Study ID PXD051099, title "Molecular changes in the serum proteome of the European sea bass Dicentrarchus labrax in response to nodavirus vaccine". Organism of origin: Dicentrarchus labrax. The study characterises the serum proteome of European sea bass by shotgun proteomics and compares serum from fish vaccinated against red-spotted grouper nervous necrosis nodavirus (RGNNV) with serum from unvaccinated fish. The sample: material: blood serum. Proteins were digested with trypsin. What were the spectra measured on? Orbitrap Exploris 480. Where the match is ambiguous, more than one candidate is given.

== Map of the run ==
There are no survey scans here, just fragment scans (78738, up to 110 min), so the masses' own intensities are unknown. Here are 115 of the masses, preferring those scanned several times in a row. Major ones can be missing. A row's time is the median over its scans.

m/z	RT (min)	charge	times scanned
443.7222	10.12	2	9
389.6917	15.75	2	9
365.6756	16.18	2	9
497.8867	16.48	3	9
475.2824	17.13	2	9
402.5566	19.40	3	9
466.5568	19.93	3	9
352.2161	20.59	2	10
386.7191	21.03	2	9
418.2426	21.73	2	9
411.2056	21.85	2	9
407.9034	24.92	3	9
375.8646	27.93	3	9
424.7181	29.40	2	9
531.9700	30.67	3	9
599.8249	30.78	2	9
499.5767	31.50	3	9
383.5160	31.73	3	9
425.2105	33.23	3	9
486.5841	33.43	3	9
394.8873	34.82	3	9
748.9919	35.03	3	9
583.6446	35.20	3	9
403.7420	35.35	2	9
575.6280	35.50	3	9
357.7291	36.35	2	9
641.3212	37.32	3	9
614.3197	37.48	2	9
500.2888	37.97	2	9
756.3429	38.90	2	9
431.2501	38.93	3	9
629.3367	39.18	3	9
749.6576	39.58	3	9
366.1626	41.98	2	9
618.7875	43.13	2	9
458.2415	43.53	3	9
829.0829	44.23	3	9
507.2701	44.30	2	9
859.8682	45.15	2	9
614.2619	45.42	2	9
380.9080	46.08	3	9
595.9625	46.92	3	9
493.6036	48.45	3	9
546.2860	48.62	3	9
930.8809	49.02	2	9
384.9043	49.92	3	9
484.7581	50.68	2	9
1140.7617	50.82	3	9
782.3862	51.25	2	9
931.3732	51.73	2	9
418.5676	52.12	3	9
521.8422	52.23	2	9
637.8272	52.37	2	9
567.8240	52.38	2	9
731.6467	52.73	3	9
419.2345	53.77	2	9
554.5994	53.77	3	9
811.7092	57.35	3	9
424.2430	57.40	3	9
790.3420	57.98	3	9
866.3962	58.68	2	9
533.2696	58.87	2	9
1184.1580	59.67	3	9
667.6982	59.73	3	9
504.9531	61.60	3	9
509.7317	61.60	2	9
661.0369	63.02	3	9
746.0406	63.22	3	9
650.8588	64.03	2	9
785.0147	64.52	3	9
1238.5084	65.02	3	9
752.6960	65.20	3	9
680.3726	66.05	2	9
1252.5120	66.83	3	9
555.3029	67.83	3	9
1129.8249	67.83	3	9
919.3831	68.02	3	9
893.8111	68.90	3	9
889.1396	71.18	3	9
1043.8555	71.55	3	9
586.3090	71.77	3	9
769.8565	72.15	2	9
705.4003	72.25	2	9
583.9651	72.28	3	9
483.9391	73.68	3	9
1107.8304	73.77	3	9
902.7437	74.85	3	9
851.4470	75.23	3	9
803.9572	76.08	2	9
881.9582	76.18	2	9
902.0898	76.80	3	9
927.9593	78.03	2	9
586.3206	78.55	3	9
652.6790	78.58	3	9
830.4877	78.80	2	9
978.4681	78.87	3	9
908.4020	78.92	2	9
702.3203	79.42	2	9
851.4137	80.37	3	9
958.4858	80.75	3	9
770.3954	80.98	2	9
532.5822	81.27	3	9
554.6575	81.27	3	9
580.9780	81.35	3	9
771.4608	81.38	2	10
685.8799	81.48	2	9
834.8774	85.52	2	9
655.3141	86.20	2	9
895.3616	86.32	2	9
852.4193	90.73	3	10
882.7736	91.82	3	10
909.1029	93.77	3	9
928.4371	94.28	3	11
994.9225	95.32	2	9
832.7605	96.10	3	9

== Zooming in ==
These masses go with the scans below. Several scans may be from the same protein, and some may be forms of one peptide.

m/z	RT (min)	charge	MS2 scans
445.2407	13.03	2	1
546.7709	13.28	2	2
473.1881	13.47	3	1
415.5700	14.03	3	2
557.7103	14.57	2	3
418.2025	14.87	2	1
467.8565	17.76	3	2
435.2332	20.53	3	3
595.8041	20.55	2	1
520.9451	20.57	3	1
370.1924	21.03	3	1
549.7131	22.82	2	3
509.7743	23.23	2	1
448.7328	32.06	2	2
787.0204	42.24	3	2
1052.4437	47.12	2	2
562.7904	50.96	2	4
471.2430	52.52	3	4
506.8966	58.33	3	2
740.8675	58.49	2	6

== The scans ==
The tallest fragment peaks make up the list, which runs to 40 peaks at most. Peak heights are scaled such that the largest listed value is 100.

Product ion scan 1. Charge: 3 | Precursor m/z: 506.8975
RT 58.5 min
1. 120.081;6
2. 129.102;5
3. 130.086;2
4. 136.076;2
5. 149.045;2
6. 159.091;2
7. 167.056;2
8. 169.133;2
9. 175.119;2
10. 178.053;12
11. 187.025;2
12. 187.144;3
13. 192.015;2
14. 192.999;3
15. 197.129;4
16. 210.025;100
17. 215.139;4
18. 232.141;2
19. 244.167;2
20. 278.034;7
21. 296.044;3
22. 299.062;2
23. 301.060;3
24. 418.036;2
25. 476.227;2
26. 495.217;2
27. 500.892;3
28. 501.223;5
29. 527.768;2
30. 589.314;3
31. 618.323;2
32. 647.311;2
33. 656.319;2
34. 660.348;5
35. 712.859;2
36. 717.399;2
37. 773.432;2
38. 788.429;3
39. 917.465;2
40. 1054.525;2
Peak labels: no assignments
Candidate: no confident match

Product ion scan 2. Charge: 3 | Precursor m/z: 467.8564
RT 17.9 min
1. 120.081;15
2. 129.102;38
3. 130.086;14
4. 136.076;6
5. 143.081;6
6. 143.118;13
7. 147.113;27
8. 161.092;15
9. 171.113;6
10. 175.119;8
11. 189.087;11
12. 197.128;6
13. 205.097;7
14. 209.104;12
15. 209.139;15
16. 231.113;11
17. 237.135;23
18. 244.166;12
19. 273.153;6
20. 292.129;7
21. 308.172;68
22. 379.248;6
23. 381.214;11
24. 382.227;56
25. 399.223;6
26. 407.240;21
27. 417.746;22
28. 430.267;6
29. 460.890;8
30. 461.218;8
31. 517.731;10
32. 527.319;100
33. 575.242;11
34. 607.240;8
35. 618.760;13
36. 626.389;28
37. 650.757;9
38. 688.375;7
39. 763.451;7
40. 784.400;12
Peak labels:
mz,ion
175.12,y1
607.24,y9(2+)
650.76,y10(2+)
189.09,b2
575.24,y9-CH4SO(2+)
618.76,y10-CH4SO(2+)
161.09,a2
Candidate: TSDNMEDM(+15.99)RMR (0.35); TSDNM(+15.99)EDMRMR (0.30); TSDNMEDMRM(+15.99)R (0.25)

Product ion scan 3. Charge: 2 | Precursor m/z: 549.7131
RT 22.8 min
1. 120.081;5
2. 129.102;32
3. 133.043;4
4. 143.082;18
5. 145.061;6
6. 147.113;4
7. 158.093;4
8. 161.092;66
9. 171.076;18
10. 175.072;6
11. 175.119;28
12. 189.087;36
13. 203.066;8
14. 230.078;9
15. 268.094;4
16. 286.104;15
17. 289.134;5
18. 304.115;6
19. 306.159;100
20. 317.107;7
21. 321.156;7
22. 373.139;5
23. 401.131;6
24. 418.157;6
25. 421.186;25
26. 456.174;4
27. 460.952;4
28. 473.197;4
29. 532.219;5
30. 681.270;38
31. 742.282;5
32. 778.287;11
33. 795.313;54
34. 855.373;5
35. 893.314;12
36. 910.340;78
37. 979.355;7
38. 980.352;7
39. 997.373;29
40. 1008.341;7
Peak labels:
mz,ion
175.12,y1
306.16,y2
421.19,y3
681.27,y5
795.31,y6
910.34,y7
997.37,y8
189.09,b2
304.12,b3
418.16,b4
158.09,y1-NH3
289.13,y2-NH3
532.22,y4-H2O
778.29,y6-NH3
893.31,y7-NH3
979.36,y8-H2O
980.35,y8-NH3
171.08,b2-H2O
286.10,b3-H2O
401.13,b4-NH3
161.09,a2
175.07,internal SD-CO
203.07,internal SD
230.08,internal DN
317.11,internal SDN
Candidate: TSDNMEDMR (0.99)

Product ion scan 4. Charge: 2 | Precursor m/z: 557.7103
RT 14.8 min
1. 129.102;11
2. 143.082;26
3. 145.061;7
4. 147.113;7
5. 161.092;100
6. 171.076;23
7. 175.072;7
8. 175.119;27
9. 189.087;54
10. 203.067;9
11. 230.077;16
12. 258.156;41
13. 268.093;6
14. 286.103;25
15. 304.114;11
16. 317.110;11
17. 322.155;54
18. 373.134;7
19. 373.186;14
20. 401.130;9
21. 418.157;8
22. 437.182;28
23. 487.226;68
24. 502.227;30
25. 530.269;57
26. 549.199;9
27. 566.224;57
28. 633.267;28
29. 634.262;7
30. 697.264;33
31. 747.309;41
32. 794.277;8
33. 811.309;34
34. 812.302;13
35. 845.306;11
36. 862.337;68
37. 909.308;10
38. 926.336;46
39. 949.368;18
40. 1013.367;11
Relative to scan 3, this peptide measures about 15.99 Da heavier. Shared peaks include that scan's b2, b3, b4 and y1. Shifted by that mass: scan 3's y2 to 322.16, y3 to 437.18, y5 to 697.26, y6 to 811.31, y7 to 926.34.
Peak labels:
mz,ion
175.12,y1
322.16,y2
437.18,y3
566.22,y4
697.26,y5
811.31,y6
926.34,y7
1013.37,y8
189.09,b2
304.11,b3
418.16,b4
549.20,b5
258.16,y2-CH4SO
373.19,y3-CH4SO
502.23,y4-CH4SO
633.27,y5-CH4SO
747.31,y6-CH4SO
794.28,y6-NH3
862.34,y7-CH4SO
909.31,y7-NH3
949.37,y8-CH4SO
171.08,b2-H2O
286.10,b3-H2O
401.13,b4-NH3
161.09,a2
175.07,internal SD-CO
203.07,internal SD
230.08,internal DN
317.11,internal SDN
Candidate: TSDNMEDM(+15.99)R (0.99)

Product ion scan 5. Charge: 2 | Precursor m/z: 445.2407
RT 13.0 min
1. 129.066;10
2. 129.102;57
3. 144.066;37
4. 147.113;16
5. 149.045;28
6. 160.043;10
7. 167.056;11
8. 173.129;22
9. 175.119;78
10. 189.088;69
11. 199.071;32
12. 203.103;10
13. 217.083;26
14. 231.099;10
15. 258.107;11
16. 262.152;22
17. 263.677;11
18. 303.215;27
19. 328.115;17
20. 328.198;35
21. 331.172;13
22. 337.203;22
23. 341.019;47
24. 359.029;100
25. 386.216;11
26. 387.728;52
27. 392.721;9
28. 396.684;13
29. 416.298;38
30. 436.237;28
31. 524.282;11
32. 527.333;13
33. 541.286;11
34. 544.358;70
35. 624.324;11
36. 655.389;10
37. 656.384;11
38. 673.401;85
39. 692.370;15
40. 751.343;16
Peak labels:
mz,ion
175.12,y1
303.22,y2
416.30,y3
544.36,y4
673.40,y5
337.20,y5(2+)
387.73,y6(2+)
217.08,b2
527.33,y4-NH3
655.39,y5-H2O
328.20,y5-H2O(2+)
199.07,b2-H2O
328.12,b3-H2O
189.09,a2
436.24,precursor-H2O(2+)
203.10,internal TE-CO
231.10,internal TE
258.11,internal EQ
Candidate: DTEQIKR (0.99)

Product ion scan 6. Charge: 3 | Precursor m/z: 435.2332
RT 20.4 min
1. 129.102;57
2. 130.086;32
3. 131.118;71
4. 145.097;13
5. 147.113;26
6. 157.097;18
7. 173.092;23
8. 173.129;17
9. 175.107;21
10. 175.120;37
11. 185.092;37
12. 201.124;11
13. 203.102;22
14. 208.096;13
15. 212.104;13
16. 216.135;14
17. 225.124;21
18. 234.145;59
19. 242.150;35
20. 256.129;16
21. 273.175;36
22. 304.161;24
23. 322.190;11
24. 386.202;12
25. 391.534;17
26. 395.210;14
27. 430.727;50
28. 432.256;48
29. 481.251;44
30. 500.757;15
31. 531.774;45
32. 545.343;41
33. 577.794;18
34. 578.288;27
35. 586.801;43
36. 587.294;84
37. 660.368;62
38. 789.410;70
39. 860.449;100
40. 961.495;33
Peak labels:
mz,ion
175.12,y1
304.16,y2
432.26,y3
545.34,y4
273.18,y4(2+)
660.37,y5
789.41,y6
395.21,y6(2+)
860.45,y7
430.73,y7(2+)
961.50,y8
481.25,y8(2+)
531.77,y9(2+)
242.15,b2
386.20,y6-H2O(2+)
586.80,y10-H2O(2+)
587.29,y10-NH3(2+)
225.12,b2-NH3
145.10,internal TA-CO
173.09,internal TA
175.11,internal TT-CO
185.09,internal TT-H2O
203.10,internal TT
Candidate: IQTTAEDIKER (0.99)

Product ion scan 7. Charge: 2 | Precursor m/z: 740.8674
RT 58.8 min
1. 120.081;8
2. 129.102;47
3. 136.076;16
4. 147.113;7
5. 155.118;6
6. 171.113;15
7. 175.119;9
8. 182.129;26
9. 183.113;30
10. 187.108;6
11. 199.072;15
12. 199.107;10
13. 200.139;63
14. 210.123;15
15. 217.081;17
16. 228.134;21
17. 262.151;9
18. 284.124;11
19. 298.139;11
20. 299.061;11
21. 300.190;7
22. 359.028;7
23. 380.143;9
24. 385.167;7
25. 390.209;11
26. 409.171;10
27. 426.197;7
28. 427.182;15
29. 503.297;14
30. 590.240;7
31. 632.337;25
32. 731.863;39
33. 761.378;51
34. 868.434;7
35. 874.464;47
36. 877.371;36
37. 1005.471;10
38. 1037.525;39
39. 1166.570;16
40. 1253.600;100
Peak labels:
mz,ion
175.12,y1
262.15,y2
390.21,y3
503.30,y4
632.34,y5
761.38,y6
874.46,y7
1037.53,y8
1166.57,y9
1253.60,y10
228.13,b2
210.12,b2-H2O
298.14,b3-NH3
426.20,b4-H2O
427.18,b4-NH3
590.24,b5-NH3
200.14,a2
731.86,precursor-H2O(2+)
187.11,internal VS
199.07,internal SE-H2O
217.08,internal SE
380.14,internal SEY
136.08,Imm-Y
Candidate: QVSEYLEEIQSR (0.99)

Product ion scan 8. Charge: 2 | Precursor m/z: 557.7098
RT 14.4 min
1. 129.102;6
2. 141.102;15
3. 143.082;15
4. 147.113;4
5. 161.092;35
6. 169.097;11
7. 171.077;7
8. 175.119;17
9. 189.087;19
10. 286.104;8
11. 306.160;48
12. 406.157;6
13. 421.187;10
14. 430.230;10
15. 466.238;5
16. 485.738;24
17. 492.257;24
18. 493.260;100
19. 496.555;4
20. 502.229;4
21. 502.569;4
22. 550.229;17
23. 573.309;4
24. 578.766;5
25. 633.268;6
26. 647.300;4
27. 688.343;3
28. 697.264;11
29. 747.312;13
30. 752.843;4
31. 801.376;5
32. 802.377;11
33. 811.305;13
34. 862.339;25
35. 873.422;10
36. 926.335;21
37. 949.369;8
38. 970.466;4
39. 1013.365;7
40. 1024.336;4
The same precursor as scan 4 and at about the same time. A modification may sit on another residue here, which would move the fragments between the two sites. Shared peaks include scan 4's b2, y1, y5, y6, y7 and y8.
Peak labels:
mz,ion
175.12,y1
306.16,y2
421.19,y3
550.23,y4
697.26,y5
811.31,y6
406.16,y6(2+)
926.34,y7
1013.37,y8
189.09,b2
633.27,y5-CH4SO
747.31,y6-CH4SO
862.34,y7-CH4SO
949.37,y8-CH4SO
171.08,b2-H2O
286.10,b3-H2O
161.09,a2
Candidate: TSDNM(+15.99)EDMR (0.99)

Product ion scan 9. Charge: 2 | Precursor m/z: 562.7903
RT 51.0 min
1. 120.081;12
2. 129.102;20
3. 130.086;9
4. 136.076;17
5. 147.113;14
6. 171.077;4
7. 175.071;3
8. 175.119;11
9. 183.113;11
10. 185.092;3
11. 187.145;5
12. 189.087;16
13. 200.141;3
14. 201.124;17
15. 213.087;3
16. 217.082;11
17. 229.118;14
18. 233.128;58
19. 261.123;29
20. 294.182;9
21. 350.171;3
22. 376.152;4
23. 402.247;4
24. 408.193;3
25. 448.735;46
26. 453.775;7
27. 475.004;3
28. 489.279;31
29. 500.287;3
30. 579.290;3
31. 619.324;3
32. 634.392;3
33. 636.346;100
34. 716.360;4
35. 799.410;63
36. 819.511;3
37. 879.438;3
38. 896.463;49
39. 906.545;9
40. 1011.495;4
Peak labels:
mz,ion
175.12,y1
402.25,y3
489.28,y4
636.35,y5
799.41,y6
896.46,y7
448.74,y7(2+)
1011.50,y8
229.12,b2
619.32,y5-NH3
879.44,y7-NH3
201.12,a2
185.09,internal DP-CO
213.09,internal DP
233.13,internal PY-CO
261.12,internal PY
376.15,internal DPY
408.19,internal PYF
120.08,Imm-F
136.08,Imm-Y
Candidate: LDPYFSQVR (0.99)

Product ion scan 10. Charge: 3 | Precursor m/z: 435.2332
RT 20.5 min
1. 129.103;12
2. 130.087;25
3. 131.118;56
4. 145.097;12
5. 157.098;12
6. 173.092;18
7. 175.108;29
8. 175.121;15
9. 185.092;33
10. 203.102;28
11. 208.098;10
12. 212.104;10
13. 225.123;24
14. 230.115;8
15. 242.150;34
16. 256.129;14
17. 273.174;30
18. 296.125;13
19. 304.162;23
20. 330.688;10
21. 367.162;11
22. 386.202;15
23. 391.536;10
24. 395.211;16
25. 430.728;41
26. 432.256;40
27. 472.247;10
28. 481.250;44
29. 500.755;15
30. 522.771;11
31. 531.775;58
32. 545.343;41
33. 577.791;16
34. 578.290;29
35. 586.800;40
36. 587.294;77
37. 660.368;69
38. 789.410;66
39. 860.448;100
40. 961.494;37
The same precursor as scan 6 and at about the same time. The peaks in common include that scan's y5, y6, y6(2+), y7, y7(2+), y8, y8(2+) and y9(2+).
Peak labels:
mz,ion
175.12,y1
304.16,y2
432.26,y3
545.34,y4
273.17,y4(2+)
660.37,y5
330.69,y5(2+)
789.41,y6
395.21,y6(2+)
860.45,y7
430.73,y7(2+)
961.49,y8
481.25,y8(2+)
531.78,y9(2+)
242.15,b2
386.20,y6-H2O(2+)
472.25,y8-H2O(2+)
522.77,y9-H2O(2+)
586.80,y10-H2O(2+)
587.29,y10-NH3(2+)
225.12,b2-NH3
145.10,internal TA-CO
173.09,internal TA
175.11,internal TT-CO
185.09,internal TT-H2O
203.10,internal TT
212.10,internal QT-H2O
230.12,internal QT
Candidate: IQTTAEDIKER (0.99)

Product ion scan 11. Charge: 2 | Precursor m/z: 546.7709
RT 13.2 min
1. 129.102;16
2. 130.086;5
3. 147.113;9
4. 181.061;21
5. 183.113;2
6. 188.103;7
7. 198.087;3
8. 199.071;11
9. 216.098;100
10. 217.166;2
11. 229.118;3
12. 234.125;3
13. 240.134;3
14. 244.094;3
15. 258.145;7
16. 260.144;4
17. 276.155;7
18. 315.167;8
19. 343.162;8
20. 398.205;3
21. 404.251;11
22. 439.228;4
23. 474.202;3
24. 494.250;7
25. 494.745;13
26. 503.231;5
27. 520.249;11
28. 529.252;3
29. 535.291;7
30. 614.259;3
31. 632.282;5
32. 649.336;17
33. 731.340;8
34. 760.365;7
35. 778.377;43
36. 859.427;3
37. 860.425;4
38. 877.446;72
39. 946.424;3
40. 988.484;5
Peak labels:
mz,ion
147.11,y1
276.16,y2
404.25,y3
535.29,y4
649.34,y5
778.38,y6
877.45,y7
439.23,y7(2+)
216.10,b2
315.17,b3
946.42,b8
129.10,y1-H2O
130.09,y1-NH3
258.15,y2-H2O
760.37,y6-H2O
859.43,y7-H2O
860.43,y7-NH3
988.48,y8-NH3
494.25,y8-H2O(2+)
494.75,y8-NH3(2+)
198.09,b2-H2O
199.07,b2-NH3
188.10,a2
229.12,internal VE
244.09,internal EN
260.14,internal MK
343.16,internal VEN
474.20,internal VENM
503.23,internal ENMK
Candidate: SQVENMKEK (0.99)

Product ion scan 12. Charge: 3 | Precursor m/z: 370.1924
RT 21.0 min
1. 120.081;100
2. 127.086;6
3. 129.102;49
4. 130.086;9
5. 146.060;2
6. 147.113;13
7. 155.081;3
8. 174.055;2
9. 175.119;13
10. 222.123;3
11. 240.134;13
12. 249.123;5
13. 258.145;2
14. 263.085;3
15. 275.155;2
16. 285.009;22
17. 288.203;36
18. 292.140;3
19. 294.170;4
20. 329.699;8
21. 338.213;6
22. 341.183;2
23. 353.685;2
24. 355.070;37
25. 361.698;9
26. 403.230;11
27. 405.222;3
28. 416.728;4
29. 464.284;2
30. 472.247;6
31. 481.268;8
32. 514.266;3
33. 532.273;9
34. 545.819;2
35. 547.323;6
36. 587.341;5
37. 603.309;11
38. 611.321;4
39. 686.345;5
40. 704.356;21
Peak labels:
mz,ion
175.12,y1
288.20,y2
403.23,y3
532.27,y4
603.31,y5
704.36,y6
416.73,y7(2+)
514.27,y4-H2O
686.35,y6-H2O
472.25,y8-H2O(2+)
249.12,a2
240.13,internal EK-H2O
258.15,internal EK
120.08,Imm-F
Candidate: FEKTAEDLR (0.99)

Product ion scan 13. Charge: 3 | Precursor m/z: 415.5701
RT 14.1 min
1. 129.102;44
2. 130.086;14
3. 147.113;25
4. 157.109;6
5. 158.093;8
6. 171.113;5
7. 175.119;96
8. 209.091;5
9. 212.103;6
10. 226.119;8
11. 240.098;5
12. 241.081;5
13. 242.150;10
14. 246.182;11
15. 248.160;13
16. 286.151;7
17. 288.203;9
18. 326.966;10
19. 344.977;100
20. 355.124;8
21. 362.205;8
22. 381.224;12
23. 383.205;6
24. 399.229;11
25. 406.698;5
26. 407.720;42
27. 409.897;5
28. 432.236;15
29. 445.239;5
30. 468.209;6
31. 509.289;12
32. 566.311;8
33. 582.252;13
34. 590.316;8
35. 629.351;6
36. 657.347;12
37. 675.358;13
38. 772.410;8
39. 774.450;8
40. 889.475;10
Peak labels:
mz,ion
175.12,y1
774.45,y6
889.48,y7
445.24,y7(2+)
509.29,y8(2+)
566.31,y9(2+)
157.11,y1-H2O
158.09,y1-NH3
406.70,b7-NH3(2+)
409.90,precursor-NH3(3+)
Candidate: LNKDTEQIKR (0.99)

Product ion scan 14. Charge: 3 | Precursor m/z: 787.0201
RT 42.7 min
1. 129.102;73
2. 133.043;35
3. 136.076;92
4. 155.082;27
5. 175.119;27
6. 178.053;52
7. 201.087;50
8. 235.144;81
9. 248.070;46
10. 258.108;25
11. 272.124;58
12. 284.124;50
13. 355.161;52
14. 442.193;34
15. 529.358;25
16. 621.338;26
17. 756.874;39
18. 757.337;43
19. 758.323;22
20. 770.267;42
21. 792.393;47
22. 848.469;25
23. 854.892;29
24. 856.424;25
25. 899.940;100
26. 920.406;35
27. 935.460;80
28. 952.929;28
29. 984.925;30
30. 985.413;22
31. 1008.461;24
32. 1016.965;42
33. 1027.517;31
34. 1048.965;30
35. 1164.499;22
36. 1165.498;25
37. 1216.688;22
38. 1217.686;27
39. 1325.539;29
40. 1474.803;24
Peak labels:
mz,ion
175.12,y1
529.36,y4
854.89,y14(2+)
920.41,y15(2+)
984.93,y16(2+)
1048.97,y17(2+)
952.93,y16-CH4SO(2+)
1016.97,y17-CH4SO(2+)
235.14,a2
136.08,Imm-Y
Candidate: YVQEMQTM(+15.99)MEQNADDVRVR (0.45); YVQEMQTMM(+15.99)EQNADDVRVR (0.40)

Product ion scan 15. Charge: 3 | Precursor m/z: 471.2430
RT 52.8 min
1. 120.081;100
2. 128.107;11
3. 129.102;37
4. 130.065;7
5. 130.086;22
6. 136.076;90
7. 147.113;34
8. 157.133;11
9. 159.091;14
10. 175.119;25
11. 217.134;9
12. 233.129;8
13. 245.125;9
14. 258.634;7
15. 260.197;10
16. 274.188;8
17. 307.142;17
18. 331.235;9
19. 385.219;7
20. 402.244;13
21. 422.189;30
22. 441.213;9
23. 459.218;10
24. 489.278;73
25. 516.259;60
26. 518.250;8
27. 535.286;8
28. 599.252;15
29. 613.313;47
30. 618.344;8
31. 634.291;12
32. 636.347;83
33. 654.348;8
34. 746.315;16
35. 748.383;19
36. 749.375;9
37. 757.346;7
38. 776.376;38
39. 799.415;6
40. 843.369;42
Compared with scan 9, this peptide measures about 287.14 Da heavier. The peaks in common include that scan's y1, y3, y4, y5 and y6. Shifted by that mass: scan 9's b2 to 516.26 (b4 here).
Peak labels:
mz,ion
175.12,y1
274.19,y2
402.24,y3
489.28,y4
636.35,y5
799.42,y6
516.26,b4
258.63,b4(2+)
613.31,b5
776.38,b6
385.22,y3-NH3
748.38,a6
120.08,Imm-F
136.08,Imm-Y
Candidate: MRLDPYFSQVR (0.99)

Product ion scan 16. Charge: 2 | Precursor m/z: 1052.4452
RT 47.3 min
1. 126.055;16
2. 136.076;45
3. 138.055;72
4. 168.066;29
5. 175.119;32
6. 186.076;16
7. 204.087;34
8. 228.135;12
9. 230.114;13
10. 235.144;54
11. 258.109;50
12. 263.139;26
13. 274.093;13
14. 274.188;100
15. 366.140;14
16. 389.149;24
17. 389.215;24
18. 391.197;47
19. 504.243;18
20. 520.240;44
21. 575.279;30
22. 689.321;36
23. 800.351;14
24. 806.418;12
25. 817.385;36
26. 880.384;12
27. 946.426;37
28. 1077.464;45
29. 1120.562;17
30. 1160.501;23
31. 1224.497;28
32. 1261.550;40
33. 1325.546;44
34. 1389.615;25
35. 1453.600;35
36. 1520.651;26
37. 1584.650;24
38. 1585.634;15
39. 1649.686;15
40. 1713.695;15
Peak labels:
mz,ion
175.12,y1
274.19,y2
389.22,y3
504.24,y4
575.28,y5
689.32,y6
817.39,y7
946.43,y8
1077.46,y9
1224.50,y10
1325.55,y11
1453.60,y12
1584.65,y13
1713.70,y14
263.14,b2
391.20,b3
520.24,b4
880.38,b7
800.35,y7-NH3
1160.50,y10-CH4SO
1261.55,y11-CH4SO
1389.62,y12-CH4SO
1520.65,y13-CH4SO
1649.69,y14-CH4SO
235.14,a2
228.14,internal VQ
230.11,internal QT
258.11,internal QE
389.15,internal QEM
136.08,Imm-Y
Candidate: YVQEMQTM(+15.99)MEQNADDVR (0.98)

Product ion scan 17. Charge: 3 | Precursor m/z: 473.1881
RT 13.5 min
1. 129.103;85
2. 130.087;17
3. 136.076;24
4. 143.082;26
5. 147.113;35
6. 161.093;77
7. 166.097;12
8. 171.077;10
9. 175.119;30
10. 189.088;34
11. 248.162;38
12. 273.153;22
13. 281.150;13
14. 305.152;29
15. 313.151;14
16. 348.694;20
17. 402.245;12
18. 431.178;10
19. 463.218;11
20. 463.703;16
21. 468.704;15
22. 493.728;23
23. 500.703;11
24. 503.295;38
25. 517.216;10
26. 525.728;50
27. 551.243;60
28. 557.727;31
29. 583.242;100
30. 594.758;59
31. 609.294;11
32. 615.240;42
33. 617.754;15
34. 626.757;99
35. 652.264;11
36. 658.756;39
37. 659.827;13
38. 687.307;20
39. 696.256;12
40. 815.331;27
Relative to scan 8, this peptide measures about 303.14 Da heavier. The peaks in common include that scan's b2 and y1. Shifted by that mass, divided by the ion's charge: scan 8's y2 to 609.29 (y4 here), y6(2+) to 557.73 (y8(2+) here).
Peak labels:
mz,ion
175.12,y1
609.29,y4
305.15,y4(2+)
500.70,y7(2+)
557.73,y8(2+)
615.24,y9(2+)
658.76,y10(2+)
189.09,b2
273.15,y4-CH4SO(2+)
468.70,y7-CH4SO(2+)
525.73,y8-CH4SO(2+)
583.24,y9-CH4SO(2+)
626.76,y10-CH4SO(2+)
171.08,b2-H2O
161.09,a2
Candidate: TSDNM(+15.99)EDM(+15.99)RMR (0.55); TSDNM(+15.99)EDMRM(+15.99)R (0.40)

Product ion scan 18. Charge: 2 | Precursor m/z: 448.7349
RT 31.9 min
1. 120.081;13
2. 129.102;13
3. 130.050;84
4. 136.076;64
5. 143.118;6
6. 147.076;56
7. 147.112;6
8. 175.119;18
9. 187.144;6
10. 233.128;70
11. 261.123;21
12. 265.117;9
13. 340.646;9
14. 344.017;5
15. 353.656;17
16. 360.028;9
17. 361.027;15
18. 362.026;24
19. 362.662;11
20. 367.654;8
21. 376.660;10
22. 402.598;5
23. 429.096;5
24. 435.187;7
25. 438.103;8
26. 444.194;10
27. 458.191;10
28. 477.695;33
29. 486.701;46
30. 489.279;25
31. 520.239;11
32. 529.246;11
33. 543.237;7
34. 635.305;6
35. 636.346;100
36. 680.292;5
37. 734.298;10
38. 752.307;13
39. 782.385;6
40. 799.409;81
Compared with scan 9, this peptide measures about 228.11 Da lighter. Shared peaks include that scan's y1, y4, y5 and y6.
Peak labels:
mz,ion
175.12,y1
489.28,y4
636.35,y5
799.41,y6
261.12,b2
782.39,y6-NH3
233.13,a2
120.08,Imm-F
136.08,Imm-Y
Candidate: PYFSQVR (0.95)

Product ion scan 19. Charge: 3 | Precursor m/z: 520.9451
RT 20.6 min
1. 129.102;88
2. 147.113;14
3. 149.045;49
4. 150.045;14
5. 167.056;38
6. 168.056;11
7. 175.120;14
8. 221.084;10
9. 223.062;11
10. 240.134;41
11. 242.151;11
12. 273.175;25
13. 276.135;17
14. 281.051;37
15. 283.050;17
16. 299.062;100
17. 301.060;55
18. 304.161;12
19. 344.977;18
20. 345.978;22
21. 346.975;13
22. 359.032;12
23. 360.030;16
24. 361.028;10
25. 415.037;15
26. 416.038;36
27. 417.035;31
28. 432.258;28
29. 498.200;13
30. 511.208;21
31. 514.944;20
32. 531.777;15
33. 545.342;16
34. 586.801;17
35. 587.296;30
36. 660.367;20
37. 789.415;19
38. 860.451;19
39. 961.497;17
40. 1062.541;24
Compared with scan 6, the neutral mass is about 257.14 Da heavier. Recurring here: scan 6's y3, y4, y4(2+), y5, y6, y7, y8 and y9(2+).
Peak labels:
mz,ion
175.12,y1
304.16,y2
432.26,y3
545.34,y4
273.18,y4(2+)
660.37,y5
789.42,y6
860.45,y7
961.50,y8
1062.54,y9
531.78,y9(2+)
586.80,y10-H2O(2+)
587.30,y10-NH3(2+)
240.13,b2-H2O
514.94,precursor-H2O(3+)
Candidate: EKIQTTAEDIKER (0.99)

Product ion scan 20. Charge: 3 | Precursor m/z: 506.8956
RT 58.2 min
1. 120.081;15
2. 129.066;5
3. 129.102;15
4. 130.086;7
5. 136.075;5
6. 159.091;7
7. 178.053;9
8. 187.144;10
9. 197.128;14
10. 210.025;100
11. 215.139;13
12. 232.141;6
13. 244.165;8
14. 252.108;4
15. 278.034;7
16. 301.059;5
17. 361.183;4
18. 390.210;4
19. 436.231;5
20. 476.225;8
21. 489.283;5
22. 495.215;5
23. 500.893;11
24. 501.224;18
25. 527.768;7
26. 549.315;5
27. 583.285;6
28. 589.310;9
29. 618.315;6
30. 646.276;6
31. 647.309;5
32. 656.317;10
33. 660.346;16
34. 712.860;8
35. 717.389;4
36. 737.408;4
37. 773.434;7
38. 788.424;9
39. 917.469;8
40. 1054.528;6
Peak labels: no assignments
Candidate: no confident match

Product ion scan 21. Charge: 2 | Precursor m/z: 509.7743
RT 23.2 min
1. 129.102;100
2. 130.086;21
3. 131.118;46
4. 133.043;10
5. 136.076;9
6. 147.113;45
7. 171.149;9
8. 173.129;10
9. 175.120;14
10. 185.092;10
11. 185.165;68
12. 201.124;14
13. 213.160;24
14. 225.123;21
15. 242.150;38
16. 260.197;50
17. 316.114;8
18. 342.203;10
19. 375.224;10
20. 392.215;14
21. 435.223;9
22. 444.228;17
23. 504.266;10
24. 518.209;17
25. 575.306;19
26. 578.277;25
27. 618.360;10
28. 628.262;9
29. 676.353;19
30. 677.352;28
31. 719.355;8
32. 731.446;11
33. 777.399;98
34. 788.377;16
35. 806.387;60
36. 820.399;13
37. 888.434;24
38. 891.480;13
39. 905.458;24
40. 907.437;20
Compared with scan 6, this peptide measures about 285.14 Da lighter. The peaks in common include scan 6's b2. Shifted by that mass: that scan's y3 to 147.11 (y1 here), y4 to 260.20 (y2 here), y5 to 375.22 (y3 here), y6 to 504.27 (y4 here), y7 to 575.31 (y5 here).
Peak labels:
mz,ion
147.11,y1
260.20,y2
375.22,y3
504.27,y4
575.31,y5
676.35,y6
777.40,y7
905.46,y8
242.15,b2
129.10,y1-H2O
130.09,y1-NH3
888.43,y8-NH3
444.23,y8-H2O(2+)
225.12,b2-NH3
316.11,internal AED
Candidate: IQTTAEDIK (0.99)

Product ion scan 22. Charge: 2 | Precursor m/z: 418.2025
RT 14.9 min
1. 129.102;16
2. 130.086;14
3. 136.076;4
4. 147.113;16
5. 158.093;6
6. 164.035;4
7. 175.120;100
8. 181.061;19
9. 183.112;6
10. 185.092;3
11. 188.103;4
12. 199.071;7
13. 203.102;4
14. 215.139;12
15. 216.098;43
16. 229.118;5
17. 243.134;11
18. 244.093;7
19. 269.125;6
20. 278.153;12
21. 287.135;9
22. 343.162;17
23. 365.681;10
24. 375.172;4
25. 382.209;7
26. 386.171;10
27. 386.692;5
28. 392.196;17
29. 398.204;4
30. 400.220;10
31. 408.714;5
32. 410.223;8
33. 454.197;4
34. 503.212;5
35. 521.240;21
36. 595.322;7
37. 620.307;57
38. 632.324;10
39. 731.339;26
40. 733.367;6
Compared with scan 11, the neutral mass is about 257.14 Da lighter. The peaks in common include scan 11's b2 and y1. Moved by the same mass: scan 11's y4 to 278.15 (y2 here), y5 to 392.20 (y3 here), y6 to 521.24 (y4 here), y7 to 620.31 (y5 here).
Peak labels:
mz,ion
147.11,y1
278.15,y2
392.20,y3
521.24,y4
620.31,y5
216.10,b2
129.10,y1-H2O
130.09,y1-NH3
375.17,y3-NH3
731.34,y6-NH3
365.68,y6-H2O(2+)
199.07,b2-NH3
188.10,a2
229.12,internal VE
244.09,internal EN
343.16,internal VEN
Candidate: SQVENMK (0.99)

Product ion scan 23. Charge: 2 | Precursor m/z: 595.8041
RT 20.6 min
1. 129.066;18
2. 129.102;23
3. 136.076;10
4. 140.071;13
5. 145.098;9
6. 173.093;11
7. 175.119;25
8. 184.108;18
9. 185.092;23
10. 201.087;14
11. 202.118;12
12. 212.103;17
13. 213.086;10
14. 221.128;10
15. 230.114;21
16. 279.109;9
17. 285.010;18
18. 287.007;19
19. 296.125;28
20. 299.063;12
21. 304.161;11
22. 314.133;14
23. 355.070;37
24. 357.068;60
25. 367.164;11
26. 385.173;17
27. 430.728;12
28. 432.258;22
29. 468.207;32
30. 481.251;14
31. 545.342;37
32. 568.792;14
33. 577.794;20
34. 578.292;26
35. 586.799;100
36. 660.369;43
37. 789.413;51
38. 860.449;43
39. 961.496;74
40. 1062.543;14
Against scan 6, the neutral mass is about 113.08 Da lighter. Recurring here: that scan's y3, y4, y5, y6, y7, y7(2+), y8 and y8(2+).
Peak labels:
mz,ion
175.12,y1
304.16,y2
432.26,y3
545.34,y4
660.37,y5
789.41,y6
860.45,y7
430.73,y7(2+)
961.50,y8
481.25,y8(2+)
1062.54,y9
230.11,b2
212.10,b2-H2O
213.09,b2-NH3
314.13,b3-NH3
385.17,b4-NH3
202.12,a2
586.80,precursor-H2O(2+)
145.10,internal TA-CO
173.09,internal TA
201.09,internal AE
Candidate: QTTAEDIKER (0.99)

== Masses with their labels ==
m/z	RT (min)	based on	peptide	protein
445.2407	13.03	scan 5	DTEQIKR	apoea
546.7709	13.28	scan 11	SQVENMKEK	apoea
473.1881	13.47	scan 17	TSDNM(+15.99)EDM(+15.99)RMR (site uncertain)	apoea
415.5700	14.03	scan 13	LNKDTEQIKR	apoea
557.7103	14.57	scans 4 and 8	TSDNMEDM(+15.99)R	apoea
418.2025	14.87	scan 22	SQVENMK	apoea
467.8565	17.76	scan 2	TSDNMEDM(+15.99)RMR (site uncertain)	apoea
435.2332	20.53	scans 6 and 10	IQTTAEDIKER	apoea
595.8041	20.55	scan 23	QTTAEDIKER	apoea
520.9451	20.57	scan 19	EKIQTTAEDIKER	apoea
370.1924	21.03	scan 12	FEKTAEDLR	apoea
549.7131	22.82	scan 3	TSDNMEDMR	apoea
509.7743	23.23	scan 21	IQTTAEDIK	apoea
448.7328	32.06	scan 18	PYFSQVR	apoea
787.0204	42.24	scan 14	YVQEMQTM(+15.99)MEQNADDVRVR (site uncertain)	apoea
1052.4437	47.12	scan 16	YVQEMQTM(+15.99)MEQNADDVR	apoea
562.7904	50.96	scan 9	LDPYFSQVR	apoea
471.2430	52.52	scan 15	MRLDPYFSQVR	apoea
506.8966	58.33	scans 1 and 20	unknown	-
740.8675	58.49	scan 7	QVSEYLEEIQSR	apoea

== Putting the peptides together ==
- Scans 2, 3, 4, 5, 6, 7, 8, 9, 10, 11, 12, 13, 14, 15, 16, 17, 18, 19, 21, 22 and 23: 17 peptides of Apolipoprotein Ea (apoea, A0A8C4E134). These scans cover residues 122-140, 152-193 and 209-237 of its 257 residues.